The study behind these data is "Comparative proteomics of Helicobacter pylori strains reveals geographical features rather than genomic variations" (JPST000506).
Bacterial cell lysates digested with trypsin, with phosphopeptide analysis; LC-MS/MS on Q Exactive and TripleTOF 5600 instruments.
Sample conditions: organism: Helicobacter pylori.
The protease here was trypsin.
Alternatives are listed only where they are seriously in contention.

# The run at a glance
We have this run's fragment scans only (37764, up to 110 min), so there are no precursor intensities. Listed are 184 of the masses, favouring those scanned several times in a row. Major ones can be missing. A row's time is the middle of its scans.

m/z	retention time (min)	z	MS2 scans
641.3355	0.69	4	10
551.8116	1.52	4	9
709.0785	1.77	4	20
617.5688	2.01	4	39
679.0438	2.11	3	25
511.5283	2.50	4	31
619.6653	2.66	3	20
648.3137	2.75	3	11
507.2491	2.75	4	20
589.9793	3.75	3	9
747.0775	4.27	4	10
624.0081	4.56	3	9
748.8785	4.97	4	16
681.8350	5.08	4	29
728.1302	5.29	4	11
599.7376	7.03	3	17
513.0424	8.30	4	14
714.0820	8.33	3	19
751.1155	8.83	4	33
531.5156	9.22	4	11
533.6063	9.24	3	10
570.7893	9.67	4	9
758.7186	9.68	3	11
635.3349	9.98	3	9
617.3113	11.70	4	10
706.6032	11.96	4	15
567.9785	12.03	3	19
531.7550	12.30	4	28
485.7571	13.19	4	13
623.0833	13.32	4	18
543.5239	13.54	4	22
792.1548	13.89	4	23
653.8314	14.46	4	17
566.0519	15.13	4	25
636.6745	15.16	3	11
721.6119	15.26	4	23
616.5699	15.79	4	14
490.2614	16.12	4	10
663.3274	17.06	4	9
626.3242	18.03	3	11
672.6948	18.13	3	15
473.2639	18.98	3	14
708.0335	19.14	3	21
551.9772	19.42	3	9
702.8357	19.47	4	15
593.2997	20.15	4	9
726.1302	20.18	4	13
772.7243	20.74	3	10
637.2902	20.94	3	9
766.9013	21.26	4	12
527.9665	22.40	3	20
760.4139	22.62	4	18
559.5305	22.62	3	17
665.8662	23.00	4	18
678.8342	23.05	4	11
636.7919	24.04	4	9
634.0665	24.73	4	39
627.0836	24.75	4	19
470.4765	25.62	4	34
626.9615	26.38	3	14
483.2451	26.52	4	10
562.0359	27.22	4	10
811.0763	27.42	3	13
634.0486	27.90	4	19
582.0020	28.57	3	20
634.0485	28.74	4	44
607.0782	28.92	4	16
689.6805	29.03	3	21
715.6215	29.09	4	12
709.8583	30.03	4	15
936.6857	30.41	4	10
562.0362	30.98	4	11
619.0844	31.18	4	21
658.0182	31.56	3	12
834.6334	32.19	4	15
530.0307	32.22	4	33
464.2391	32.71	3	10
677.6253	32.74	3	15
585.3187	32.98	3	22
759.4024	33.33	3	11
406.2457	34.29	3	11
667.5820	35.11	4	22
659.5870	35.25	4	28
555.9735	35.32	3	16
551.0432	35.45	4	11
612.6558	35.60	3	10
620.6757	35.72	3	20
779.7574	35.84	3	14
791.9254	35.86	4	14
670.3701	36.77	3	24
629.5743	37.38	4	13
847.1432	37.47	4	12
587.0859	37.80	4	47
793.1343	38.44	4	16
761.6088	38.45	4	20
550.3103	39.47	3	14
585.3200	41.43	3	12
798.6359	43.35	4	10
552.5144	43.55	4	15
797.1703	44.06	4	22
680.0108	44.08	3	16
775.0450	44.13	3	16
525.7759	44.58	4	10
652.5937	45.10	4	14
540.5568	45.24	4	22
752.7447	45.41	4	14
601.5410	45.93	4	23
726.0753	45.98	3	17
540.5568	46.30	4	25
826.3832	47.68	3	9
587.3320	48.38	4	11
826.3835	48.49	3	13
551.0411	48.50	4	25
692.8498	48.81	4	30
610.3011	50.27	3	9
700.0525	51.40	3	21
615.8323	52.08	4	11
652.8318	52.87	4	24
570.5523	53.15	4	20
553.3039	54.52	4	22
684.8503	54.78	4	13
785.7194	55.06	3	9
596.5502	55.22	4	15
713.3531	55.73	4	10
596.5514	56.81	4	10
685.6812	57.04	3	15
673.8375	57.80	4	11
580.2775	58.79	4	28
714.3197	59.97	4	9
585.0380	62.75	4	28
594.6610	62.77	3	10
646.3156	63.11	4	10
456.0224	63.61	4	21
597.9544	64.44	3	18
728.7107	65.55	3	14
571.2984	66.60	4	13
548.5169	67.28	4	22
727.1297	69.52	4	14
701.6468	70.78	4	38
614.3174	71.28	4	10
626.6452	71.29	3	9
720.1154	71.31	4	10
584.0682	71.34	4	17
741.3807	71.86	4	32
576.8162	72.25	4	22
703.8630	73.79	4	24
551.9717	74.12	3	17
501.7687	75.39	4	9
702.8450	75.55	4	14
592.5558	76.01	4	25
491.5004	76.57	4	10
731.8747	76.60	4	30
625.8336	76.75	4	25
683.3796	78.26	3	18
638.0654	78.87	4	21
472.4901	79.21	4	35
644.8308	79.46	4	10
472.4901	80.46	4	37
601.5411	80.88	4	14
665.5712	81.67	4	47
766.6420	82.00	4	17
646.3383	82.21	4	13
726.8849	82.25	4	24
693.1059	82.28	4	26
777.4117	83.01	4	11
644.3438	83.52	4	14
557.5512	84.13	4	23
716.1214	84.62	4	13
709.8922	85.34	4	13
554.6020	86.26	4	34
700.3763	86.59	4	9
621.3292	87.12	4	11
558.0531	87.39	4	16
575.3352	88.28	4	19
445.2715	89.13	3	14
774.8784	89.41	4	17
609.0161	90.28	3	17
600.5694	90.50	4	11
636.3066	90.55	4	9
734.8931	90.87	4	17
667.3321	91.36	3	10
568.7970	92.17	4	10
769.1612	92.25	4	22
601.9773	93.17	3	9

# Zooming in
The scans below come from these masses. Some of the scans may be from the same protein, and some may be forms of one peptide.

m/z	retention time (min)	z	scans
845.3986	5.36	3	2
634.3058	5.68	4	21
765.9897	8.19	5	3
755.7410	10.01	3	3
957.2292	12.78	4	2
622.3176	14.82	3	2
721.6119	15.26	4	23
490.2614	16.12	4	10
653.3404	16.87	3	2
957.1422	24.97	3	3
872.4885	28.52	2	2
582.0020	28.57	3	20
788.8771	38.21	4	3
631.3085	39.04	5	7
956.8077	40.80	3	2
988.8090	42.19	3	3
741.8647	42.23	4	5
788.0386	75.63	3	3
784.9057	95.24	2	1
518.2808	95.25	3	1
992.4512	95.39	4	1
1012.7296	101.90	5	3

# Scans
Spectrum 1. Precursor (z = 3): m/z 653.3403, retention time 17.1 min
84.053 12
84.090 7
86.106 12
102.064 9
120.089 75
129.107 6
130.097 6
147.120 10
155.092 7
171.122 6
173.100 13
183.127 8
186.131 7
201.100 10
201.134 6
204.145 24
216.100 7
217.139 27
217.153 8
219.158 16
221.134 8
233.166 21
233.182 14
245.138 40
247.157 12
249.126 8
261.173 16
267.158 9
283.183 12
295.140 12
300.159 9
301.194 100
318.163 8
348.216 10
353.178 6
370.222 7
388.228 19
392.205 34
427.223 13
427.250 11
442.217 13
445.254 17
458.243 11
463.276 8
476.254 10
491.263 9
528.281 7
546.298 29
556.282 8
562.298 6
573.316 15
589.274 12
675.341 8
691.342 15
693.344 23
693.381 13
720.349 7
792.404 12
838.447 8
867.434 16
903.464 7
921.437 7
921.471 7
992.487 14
Possible sequences:
#1 FLSQPFFVAEVFTGSPGK - highly likely
Protein: ATP synthase subunit beta (atpD, P55988)
Peak labels: [(546.298, "y6"), (693.344, "y7"), (233.166, "a2"), (867.434, "b7"), (992.487, "y10"), (427.223, "y5-18"), (458.243, "b4-18"), (476.254, "b4"), (675.341, "y7-18"), (556.282, "b5-17"), (921.471, "y9"), (528.281, "y6-18"), (903.464, "y9-18")]

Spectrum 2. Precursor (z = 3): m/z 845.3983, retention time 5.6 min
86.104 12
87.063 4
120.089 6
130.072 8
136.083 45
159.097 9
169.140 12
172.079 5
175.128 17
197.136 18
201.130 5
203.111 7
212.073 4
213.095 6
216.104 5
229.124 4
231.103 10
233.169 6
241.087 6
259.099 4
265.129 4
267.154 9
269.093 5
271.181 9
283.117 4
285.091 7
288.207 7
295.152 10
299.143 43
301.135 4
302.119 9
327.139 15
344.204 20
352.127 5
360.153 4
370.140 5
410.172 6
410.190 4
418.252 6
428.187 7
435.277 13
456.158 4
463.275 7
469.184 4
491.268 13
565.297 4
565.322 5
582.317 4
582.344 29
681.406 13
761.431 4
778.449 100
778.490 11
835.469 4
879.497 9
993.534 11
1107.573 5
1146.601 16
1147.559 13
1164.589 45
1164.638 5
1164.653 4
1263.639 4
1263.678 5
Possible sequences:
#1 YYTEEGNWDLVGNNTPVFFIR - almost certain
Protein: Catalase (katA, Q9ZKX5)
Peak labels: [(778.449, "y6"), (299.143, "a2"), (582.344, "y4"), (1146.601, "y10-18"), (327.139, "b2"), (681.406, "y5"), (435.277, "y3"), (491.268, "PVFF internal"), (993.534, "y8"), (271.181, "y2-17"), (879.497, "y7"), (428.187, "b3"), (288.207, "y2"), (410.172, "b3-18"), (418.252, "y3-17"), (1164.638, "y10"), (1107.573, "y9"), (1263.678, "y11"), (565.322, "y4-17"), (761.431, "y6-17")]

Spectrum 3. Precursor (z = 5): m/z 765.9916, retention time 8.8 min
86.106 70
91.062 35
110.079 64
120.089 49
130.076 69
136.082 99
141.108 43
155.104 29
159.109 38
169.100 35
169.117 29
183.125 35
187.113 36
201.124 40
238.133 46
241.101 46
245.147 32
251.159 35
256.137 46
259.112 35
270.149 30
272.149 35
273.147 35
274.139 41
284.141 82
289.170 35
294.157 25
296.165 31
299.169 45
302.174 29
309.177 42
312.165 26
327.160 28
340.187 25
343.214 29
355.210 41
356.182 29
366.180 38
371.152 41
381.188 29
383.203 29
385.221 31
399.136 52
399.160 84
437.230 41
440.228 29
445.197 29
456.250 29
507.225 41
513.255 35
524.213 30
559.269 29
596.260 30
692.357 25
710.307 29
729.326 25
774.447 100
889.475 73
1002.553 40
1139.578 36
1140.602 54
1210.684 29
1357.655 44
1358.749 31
Possible sequences:
#1 NGSITSVQAVYVPADDLTDPAPASVFAHLDATTVLNR - about even
Protein: ATP synthase subunit beta (atpD, P55988), if the peptide is right
Peak labels: [(774.447, "y7"), (889.475, "y8"), (1002.553, "y9"), (251.159, "y4(2+)"), (385.221, "y3-17")]

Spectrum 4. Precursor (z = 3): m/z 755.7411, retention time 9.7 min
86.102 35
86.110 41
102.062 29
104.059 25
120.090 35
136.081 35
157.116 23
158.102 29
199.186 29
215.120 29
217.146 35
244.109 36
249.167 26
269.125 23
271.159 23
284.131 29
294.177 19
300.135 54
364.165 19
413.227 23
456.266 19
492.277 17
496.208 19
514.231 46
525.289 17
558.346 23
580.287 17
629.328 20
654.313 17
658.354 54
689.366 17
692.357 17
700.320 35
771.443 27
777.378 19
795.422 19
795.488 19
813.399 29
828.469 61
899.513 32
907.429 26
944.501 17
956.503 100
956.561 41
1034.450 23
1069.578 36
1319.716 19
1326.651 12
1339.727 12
Possible sequences: no confident match

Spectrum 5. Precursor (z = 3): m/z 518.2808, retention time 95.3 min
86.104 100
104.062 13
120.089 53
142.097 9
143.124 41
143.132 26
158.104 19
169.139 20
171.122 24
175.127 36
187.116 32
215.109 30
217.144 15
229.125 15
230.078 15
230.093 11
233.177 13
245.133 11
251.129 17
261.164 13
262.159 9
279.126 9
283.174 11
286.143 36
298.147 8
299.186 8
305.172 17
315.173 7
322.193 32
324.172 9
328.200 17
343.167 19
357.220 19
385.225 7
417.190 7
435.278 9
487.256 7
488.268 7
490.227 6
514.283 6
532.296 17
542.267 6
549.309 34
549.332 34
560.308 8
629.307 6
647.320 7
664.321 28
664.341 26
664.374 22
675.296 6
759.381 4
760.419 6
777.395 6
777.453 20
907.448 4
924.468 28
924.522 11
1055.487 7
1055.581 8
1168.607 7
Possible sequences:
#1 GLDVLMFIDNIFR - almost certain
Protein: ATP synthase subunit beta (atpD, P55988)
Peak labels: [(286.143, "b3"), (549.309, "y4"), (322.193, "y2"), (664.341, "y5"), (532.296, "y4-17"), (435.278, "y3"), (647.320, "y5-17"), (1168.607, "y9")]

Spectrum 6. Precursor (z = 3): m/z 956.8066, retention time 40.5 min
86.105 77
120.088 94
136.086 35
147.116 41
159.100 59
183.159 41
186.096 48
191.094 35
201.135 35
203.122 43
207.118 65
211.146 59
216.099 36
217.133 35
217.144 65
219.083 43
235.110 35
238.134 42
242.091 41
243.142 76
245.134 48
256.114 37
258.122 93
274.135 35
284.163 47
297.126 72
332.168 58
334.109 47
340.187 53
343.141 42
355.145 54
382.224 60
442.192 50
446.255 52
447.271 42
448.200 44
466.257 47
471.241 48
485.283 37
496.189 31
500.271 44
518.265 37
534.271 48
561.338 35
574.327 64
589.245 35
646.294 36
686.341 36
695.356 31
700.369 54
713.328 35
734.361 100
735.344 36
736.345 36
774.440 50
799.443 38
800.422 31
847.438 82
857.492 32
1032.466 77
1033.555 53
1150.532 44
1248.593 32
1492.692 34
Possible sequences:
#1 LPSVSFSVISMDLPFSQ(deam)GQIC(cam)GAEGIK - about even
#2 LPSVSFSVISMDLPFSQGQ(deam)IC(cam)GAEGIK - less likely
The doubt is over which residue is modified.
Protein: Thiol peroxidase (tpx, A0A1Q2P2V8)
Peak labels, taking the likeliest candidate: [(734.361, "y7"), (847.438, "y8"), (574.327, "y6"), (211.146, "b2"), (700.369, "b7-18"), (446.255, "y4"), (466.257, "b5-18"), (500.271, "y5-17"), (799.443, "b8-18"), (1492.692, "y14"), (1248.593, "y12")]

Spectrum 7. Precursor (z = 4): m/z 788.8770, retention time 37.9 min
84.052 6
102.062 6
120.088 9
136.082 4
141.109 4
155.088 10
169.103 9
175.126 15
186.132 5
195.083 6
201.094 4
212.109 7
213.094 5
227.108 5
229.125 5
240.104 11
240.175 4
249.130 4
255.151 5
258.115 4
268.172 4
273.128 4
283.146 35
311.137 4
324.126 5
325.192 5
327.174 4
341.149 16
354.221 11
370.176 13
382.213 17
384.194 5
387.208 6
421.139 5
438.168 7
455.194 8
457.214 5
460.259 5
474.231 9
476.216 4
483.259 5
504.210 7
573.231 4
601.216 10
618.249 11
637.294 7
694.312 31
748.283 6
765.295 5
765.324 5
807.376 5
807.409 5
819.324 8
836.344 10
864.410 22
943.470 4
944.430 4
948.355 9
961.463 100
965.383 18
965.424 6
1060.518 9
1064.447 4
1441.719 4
Possible sequences:
#1 NPENYFAEVEQAAFTPANVVPGIGYSPDR - almost certain
Protein: Catalase (katA, Q9ZKX5)
Peak labels: [(961.463, "y9"), (694.312, "y6"), (864.410, "y8"), (965.383, "b8"), (341.149, "b3"), (370.176, "y3-17"), (618.249, "b5"), (601.216, "b5-17"), (836.344, "b7"), (948.355, "b8-17"), (474.231, "y4"), (819.324, "b7-17"), (455.194, "b4"), (504.210, "PENY internal"), (637.294, "y5"), (438.168, "b4-17"), (748.283, "b6-17"), (765.324, "b6"), (807.409, "y7"), (311.137, "YF internal"), (1064.447, "b9"), (943.470, "y9-18"), (944.430, "y9-17"), (1441.719, "y14")]

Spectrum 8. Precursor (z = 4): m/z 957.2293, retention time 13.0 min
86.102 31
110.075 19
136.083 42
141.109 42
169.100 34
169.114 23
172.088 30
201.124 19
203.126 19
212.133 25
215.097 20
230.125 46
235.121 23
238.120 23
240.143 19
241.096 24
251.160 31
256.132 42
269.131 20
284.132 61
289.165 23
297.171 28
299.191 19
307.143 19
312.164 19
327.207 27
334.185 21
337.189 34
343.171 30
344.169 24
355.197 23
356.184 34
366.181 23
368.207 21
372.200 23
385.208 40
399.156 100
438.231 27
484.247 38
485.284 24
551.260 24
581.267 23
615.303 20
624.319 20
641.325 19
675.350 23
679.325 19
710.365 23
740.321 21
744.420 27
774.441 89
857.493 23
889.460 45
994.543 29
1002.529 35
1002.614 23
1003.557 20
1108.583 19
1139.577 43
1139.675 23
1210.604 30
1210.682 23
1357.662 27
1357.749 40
Possible sequences:
#1 NGSITSVQAVYVPADDLTDPAPASVFAHLDATTVLNR - about even
Protein: ATP synthase subunit beta (atpD, P55988), if the peptide is right
Peak labels: [(774.441, "y7"), (889.460, "y8"), (1357.749, "y12"), (251.160, "y4(2+)"), (241.096, "b3-18"), (289.165, "y2"), (641.325, "b7-18")]

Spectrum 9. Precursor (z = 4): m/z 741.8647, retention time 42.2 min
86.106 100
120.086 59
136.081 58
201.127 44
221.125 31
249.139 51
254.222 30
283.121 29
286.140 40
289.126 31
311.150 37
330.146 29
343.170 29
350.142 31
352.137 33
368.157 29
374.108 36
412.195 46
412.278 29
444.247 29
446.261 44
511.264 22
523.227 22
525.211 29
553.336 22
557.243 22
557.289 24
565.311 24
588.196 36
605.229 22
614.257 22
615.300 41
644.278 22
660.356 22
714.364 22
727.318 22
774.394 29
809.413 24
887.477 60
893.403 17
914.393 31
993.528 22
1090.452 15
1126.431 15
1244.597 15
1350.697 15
Possible sequences:
#1 TTTFYMIC(cam)GLLEPSGGSVYLNDVDLAK - about even
Protein: LPS export ABC transporter ATP-binding protein (BIZ48_03415, A0A0J8H4Y9), if the peptide is right
Peak labels: [(887.477, "y8"), (446.261, "y4"), (286.140, "b3-18"), (444.247, "y8(2+)"), (774.394, "y7"), (660.356, "y6"), (727.318, "b6-18"), (1350.697, "y13")]

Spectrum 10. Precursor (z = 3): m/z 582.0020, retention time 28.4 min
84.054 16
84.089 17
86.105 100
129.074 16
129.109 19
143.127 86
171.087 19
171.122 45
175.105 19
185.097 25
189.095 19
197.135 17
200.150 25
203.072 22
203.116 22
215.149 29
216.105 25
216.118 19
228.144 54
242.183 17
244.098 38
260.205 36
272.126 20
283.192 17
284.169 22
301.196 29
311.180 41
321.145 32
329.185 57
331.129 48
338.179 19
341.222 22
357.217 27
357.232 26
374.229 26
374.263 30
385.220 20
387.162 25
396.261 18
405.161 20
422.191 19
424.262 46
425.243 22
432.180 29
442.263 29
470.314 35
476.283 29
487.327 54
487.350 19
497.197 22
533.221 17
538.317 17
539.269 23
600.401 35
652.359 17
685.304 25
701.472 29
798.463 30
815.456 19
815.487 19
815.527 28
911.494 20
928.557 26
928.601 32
Possible sequences:
#1 AVTTSDQILNTLLNLK - highly likely
Protein: Flagellar hook protein FlgE (flgE, P50610)
Peak labels: [(487.327, "y4"), (600.401, "y5"), (928.601, "y8"), (798.463, "y7-17"), (357.217, "y3-17"), (685.304, "b7-18"), (911.494, "b9-18"), (815.487, "y7")]

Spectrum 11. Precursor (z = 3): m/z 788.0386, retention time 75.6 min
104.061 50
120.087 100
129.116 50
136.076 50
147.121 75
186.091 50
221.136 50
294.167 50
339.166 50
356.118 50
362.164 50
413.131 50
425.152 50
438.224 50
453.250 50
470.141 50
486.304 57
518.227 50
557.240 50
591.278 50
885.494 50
Possible sequences: unassigned

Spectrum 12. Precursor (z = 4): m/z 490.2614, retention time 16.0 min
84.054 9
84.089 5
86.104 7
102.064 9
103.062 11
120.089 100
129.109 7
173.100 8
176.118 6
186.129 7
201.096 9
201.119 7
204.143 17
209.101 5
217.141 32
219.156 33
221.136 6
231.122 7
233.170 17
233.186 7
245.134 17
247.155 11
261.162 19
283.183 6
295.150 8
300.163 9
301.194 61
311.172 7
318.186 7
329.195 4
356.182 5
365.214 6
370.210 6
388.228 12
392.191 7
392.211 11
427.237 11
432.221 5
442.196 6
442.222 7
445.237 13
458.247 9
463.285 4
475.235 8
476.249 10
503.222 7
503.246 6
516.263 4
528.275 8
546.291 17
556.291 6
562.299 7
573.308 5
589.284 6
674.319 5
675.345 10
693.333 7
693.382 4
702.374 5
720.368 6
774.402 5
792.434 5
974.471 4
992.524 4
Possible sequences:
#1 FLSQPFFVAEVFTGSPGK - highly likely
Protein: ATP synthase subunit beta (atpD, P55988)
Peak labels: [(301.194, "y3"), (261.162, "b2"), (233.170, "a2"), (546.291, "y6"), (445.237, "y5"), (388.228, "y4"), (427.237, "y5-18"), (675.345, "y7-18"), (476.249, "b4"), (458.247, "b4-18"), (528.275, "y6-18"), (720.368, "b6"), (370.210, "y4-18"), (792.434, "y8"), (774.402, "y8-18"), (573.308, "b5"), (702.374, "b6-18"), (992.524, "y10")]

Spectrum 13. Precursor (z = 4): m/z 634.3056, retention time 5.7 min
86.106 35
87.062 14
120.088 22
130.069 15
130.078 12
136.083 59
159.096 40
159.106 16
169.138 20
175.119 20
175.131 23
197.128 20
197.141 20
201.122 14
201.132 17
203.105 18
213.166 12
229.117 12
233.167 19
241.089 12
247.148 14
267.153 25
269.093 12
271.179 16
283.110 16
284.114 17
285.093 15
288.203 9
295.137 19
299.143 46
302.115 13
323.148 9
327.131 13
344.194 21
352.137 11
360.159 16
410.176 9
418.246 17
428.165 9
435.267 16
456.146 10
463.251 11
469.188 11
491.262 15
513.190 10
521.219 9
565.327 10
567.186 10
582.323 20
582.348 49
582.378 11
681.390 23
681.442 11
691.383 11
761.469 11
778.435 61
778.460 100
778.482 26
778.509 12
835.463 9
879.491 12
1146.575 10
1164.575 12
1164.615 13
The same neutral mass as scan 2, in a different charge state and at about the same time. Shared peaks include scan 2's b2, y2, y3, y4, y6, y7 and y10.
Possible sequences:
#1 YYTEEGNWDLVGNNTPVFFIR - highly likely
Protein: Catalase (katA, Q9ZKX5)
Peak labels: [(778.460, "y6"), (582.348, "y4"), (299.143, "a2"), (344.194, "PVF internal"), (175.119, "y1"), (418.246, "y3-17"), (271.179, "y2-17"), (435.267, "y3"), (491.262, "PVFF internal"), (327.131, "b2"), (1164.615, "y10"), (879.491, "y7"), (410.176, "b3-18"), (288.203, "y2")]

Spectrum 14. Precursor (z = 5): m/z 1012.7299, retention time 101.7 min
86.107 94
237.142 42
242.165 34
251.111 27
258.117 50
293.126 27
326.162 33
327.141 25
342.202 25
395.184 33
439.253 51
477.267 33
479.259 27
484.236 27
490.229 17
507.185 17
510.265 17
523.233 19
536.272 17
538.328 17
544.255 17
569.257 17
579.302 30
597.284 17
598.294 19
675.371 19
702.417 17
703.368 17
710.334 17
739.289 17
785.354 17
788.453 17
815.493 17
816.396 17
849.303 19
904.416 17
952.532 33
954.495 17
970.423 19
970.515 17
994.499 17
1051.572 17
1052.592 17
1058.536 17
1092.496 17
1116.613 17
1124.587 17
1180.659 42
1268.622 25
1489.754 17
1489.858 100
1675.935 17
Possible sequences: none found

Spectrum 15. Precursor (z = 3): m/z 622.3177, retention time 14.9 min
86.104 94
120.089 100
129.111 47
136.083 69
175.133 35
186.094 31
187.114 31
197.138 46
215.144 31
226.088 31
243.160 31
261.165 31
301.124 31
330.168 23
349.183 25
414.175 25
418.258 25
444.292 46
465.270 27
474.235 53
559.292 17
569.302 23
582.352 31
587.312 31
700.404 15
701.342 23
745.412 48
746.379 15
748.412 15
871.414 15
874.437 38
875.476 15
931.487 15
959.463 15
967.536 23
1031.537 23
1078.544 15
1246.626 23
Possible sequences:
#1 TDLAIQGDGFFIISPDR - highly likely
Protein: Flagellar hook protein FlgE (flgE, P50610)
Peak labels: [(474.235, "y4"), (587.312, "y5"), (330.168, "b3"), (569.302, "y5-18"), (700.404, "y6"), (871.414, "b9")]

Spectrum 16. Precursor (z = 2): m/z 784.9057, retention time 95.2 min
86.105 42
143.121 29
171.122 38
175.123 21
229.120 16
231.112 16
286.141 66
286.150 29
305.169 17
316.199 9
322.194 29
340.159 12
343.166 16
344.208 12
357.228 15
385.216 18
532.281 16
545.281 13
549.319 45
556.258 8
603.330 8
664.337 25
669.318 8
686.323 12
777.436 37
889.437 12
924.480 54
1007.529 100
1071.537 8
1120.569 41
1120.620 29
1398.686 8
Relative to scan 5, the neutral mass is about 15.98 Da heavier. Recurring here: scan 5's b3, y2, y4 and y5.
Possible sequences:
#1 GLDVLM(ox)FIDNIFR - almost certain
Protein: ATP synthase subunit beta (atpD, P55988)
Peak labels: [(286.141, "b3"), (924.480, "y7"), (549.319, "y4"), (777.436, "y6"), (1120.620, "y9-64"), (143.121, "a2"), (322.194, "y2"), (664.337, "y5"), (175.123, "y1"), (385.216, "b4"), (305.169, "y2-17"), (343.166, "IDN internal"), (532.281, "y4-17"), (1071.537, "y8"), (1398.686, "y11")]

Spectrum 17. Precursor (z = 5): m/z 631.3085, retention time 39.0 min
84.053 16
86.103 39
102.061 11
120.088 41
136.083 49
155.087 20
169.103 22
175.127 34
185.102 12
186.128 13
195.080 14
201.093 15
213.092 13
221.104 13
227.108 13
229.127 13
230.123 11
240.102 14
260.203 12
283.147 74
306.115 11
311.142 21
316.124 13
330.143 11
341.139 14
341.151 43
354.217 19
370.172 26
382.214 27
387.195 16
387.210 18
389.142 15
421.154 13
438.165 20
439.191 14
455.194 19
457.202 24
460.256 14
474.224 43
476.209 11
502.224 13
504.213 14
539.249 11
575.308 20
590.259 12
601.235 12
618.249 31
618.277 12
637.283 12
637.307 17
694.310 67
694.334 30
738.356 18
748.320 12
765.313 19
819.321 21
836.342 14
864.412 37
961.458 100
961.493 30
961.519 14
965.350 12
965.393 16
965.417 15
Same neutral mass as scan 7, at another charge. The peaks in common include that scan's b6, b7, b8, y4, y5, y6, y8 and y9.
Possible sequences:
#1 NPENYFAEVEQAAFTPANVVPGIGYSPDR - highly likely
Protein: Catalase (katA, Q9ZKX5)
Peak labels: [(961.458, "y9"), (694.310, "y6"), (474.224, "y4"), (341.151, "b3"), (864.412, "y8"), (618.249, "b5"), (370.172, "y3-17"), (457.202, "y4-17"), (819.321, "b7-17"), (438.165, "b4-17"), (765.313, "b6"), (455.194, "b4"), (387.195, "y3"), (965.393, "b8"), (195.080, "b2-17"), (836.342, "b7"), (601.235, "b5-17"), (637.283, "y5")]

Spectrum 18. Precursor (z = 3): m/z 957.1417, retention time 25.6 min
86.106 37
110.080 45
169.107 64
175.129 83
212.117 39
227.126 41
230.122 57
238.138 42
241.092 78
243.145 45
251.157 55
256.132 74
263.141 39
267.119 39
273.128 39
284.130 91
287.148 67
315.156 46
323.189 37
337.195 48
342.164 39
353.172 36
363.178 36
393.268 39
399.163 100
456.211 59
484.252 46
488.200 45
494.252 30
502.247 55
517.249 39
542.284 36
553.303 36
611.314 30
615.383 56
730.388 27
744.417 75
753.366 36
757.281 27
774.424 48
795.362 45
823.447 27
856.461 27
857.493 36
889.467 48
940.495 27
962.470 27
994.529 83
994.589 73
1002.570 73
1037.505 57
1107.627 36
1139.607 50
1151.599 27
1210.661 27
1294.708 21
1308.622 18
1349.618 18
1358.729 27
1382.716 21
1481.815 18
Possible sequences:
#1 YVPADDLTDPAPASVFAHLDATTVLNR - highly likely
Protein: ATP synthase subunit beta (atpD, P55988)
Peak labels: [(1002.570, "y9"), (251.157, "y4(2+)"), (1139.607, "y10"), (889.467, "y8"), (263.141, "b2"), (856.461, "y16(2+)"), (1210.661, "y11"), (940.495, "y18(2+)"), (1308.622, "b13-18")]

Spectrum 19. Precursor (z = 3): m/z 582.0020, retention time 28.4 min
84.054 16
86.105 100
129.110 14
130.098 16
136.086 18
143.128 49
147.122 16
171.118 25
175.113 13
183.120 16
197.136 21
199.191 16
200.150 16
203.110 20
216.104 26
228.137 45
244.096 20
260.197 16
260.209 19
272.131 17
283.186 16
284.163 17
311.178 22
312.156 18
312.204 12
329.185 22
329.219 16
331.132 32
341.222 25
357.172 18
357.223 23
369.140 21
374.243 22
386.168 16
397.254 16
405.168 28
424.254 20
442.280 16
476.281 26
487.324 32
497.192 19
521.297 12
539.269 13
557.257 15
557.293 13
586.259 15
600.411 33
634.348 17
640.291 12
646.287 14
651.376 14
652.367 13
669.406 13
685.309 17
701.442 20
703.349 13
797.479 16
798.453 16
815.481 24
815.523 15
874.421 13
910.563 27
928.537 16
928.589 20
The same precursor as scan 10 and at about the same time. Recurring here: scan 10's y4, y5 and y8.
Possible sequences:
#1 AVTTSDQILNTLLNLK - highly likely
Protein: Flagellar hook protein FlgE (flgE, P50610)
Peak labels: [(600.411, "y5"), (487.324, "y4"), (910.563, "y8-18"), (374.243, "y3"), (928.589, "y8"), (685.309, "b7-18"), (797.479, "y7-18"), (260.197, "y2"), (557.257, "b6-18")]

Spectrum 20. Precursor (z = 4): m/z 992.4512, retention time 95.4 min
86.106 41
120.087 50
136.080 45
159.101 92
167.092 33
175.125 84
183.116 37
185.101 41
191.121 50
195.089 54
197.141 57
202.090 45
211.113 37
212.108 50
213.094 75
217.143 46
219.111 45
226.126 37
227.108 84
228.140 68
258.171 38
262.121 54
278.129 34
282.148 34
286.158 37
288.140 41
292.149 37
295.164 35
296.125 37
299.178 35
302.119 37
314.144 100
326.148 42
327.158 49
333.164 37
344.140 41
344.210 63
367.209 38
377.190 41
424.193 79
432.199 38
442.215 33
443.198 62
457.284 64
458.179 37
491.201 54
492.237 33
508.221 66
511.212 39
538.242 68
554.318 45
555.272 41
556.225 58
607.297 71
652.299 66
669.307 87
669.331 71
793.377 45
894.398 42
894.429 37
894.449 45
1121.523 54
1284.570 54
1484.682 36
Possible sequences:
#1 DPQTNLPNPDMVWDFWSNVPESLYQVTWVMSDR - about even
Protein: Catalase (katA, Q9ZKX5), if the peptide is right
Peak labels: [(424.193, "b4-18"), (213.094, "b2"), (607.297, "y5"), (669.331, "b6"), (538.242, "b5-18"), (508.221, "y4"), (652.299, "b6-17"), (491.201, "y4-17"), (136.080, "Imm-Y"), (793.377, "y6"), (377.190, "y3"), (894.429, "y7")]

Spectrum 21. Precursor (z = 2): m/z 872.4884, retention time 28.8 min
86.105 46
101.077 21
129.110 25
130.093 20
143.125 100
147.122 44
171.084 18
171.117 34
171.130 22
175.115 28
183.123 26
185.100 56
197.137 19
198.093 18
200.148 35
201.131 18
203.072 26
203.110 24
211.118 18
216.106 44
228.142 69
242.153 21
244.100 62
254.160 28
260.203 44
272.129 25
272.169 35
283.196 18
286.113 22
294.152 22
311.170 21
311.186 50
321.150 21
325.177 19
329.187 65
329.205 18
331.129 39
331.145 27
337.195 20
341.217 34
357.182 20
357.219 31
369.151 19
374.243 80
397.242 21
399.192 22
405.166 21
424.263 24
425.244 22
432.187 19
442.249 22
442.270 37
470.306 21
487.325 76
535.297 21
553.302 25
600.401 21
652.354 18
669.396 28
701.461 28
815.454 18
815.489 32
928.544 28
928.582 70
Same neutral mass as scan 10, in a different charge state and at about the same time. Shared peaks include that scan's y4, y5, y7 and y8.
Possible sequences:
#1 AVTTSDQILNTLLNLK - highly likely
Protein: Flagellar hook protein FlgE (flgE, P50610)
Peak labels: [(374.243, "y3"), (487.325, "y4"), (928.582, "y8"), (815.489, "y7"), (357.219, "y3-17"), (701.461, "y6"), (600.401, "y5"), (470.306, "y4-17")]

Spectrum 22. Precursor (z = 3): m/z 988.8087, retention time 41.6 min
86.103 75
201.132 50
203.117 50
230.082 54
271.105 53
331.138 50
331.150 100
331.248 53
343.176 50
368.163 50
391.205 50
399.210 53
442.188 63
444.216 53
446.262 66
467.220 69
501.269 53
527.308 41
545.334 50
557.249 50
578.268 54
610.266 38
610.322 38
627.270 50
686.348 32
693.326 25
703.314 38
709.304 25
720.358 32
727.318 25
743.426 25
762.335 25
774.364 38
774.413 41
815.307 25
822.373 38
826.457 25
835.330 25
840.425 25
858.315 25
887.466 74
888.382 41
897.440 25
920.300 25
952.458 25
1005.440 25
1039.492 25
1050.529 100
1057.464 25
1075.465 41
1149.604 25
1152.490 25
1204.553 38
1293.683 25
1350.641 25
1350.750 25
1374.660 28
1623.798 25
Possible sequences:
#1 TTTFYMIC(cam)GLLEPSGGSVYLNDVDLAK - highly likely
Protein: LPS export ABC transporter ATP-binding protein (BIZ48_03415, A0A0J8H4Y9)
Peak labels: [(1050.529, "y9"), (887.466, "y8"), (446.262, "y4"), (545.334, "y5"), (774.413, "y7"), (1075.465, "b9"), (610.322, "y11-17(2+)"), (727.318, "b6-18"), (1057.464, "b9-18"), (1149.604, "y10"), (1293.683, "y12")]

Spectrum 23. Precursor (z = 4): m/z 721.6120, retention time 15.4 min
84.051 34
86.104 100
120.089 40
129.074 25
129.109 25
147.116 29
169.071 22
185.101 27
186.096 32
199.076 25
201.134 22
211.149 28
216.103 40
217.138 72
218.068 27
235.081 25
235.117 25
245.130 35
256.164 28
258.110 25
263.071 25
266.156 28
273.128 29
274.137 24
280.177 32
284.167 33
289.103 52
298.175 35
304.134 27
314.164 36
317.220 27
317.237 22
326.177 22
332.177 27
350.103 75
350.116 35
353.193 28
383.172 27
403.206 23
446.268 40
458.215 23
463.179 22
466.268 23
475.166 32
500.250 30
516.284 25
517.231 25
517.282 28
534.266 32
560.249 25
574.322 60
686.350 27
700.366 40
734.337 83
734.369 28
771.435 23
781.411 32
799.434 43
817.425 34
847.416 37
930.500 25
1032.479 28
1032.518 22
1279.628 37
Possible sequences:
#1 LPSVSFSVISM(ox)DLPFSQGQIC(cam)GAEGIK - highly likely
Protein: Thiol peroxidase (tpx, A0A1Q2P2V8)
Peak labels: [(574.322, "y6"), (799.434, "b8-18"), (700.366, "b7-18"), (1279.628, "b12"), (298.175, "b3"), (317.220, "y3"), (466.268, "b5-18"), (1032.518, "y10")]

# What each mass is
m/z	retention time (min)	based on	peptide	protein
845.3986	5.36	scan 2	YYTEEGNWDLVGNNTPVFFIR	katA
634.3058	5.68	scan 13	YYTEEGNWDLVGNNTPVFFIR	katA
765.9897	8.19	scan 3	NGSITSVQAVYVPADDLTDPAPASVFAHLDATTVLNR (uncertain)	atpD, if the peptide is right
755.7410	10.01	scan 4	unlabelled	-
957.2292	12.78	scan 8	NGSITSVQAVYVPADDLTDPAPASVFAHLDATTVLNR (uncertain)	atpD, if the peptide is right
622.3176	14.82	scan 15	TDLAIQGDGFFIISPDR	flgE
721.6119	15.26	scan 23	LPSVSFSVISM(ox)DLPFSQGQIC(cam)GAEGIK	tpx
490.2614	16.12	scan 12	FLSQPFFVAEVFTGSPGK	atpD
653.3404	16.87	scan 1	FLSQPFFVAEVFTGSPGK	atpD
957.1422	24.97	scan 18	YVPADDLTDPAPASVFAHLDATTVLNR	atpD
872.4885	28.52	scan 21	AVTTSDQILNTLLNLK	flgE
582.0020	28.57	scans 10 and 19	AVTTSDQILNTLLNLK	flgE
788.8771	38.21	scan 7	NPENYFAEVEQAAFTPANVVPGIGYSPDR	katA
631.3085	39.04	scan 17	NPENYFAEVEQAAFTPANVVPGIGYSPDR	katA
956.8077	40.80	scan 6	LPSVSFSVISMDLPFSQ(deam)GQIC(cam)GAEGIK (site uncertain)	tpx
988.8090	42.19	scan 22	TTTFYMIC(cam)GLLEPSGGSVYLNDVDLAK	LPS export ABC transporter ATP-binding protein (A0A0J8H4Y9)
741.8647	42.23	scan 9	TTTFYMIC(cam)GLLEPSGGSVYLNDVDLAK (uncertain)	LPS export ABC transporter ATP-binding protein (A0A0J8H4Y9), if the peptide is right
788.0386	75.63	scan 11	unlabelled	-
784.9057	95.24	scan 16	GLDVLM(ox)FIDNIFR	atpD
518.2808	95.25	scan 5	GLDVLMFIDNIFR	atpD
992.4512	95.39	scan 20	DPQTNLPNPDMVWDFWSNVPESLYQVTWVMSDR (uncertain)	katA, if the peptide is right
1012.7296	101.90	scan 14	unlabelled	-

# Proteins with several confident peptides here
- Scans 1, 5, 12, 16 and 18: 3 peptides of ATP synthase subunit beta (atpD, P55988). These scans cover residues 241-253, 304-330 and 406-423 of its 469 residues. Scans 3 and 8 may belong here too.
- Scans 2, 7, 13 and 17: 2 peptides of Catalase (katA, Q9ZKX5). These scans cover residues 117-137 and 302-330 of its 505 residues. Scan 20 may belong here too.
- Scans 10, 15, 19 and 21: 2 peptides of Flagellar hook protein FlgE (flgE, P50610). These scans cover residues 93-109 and 702-717 of its 718 residues.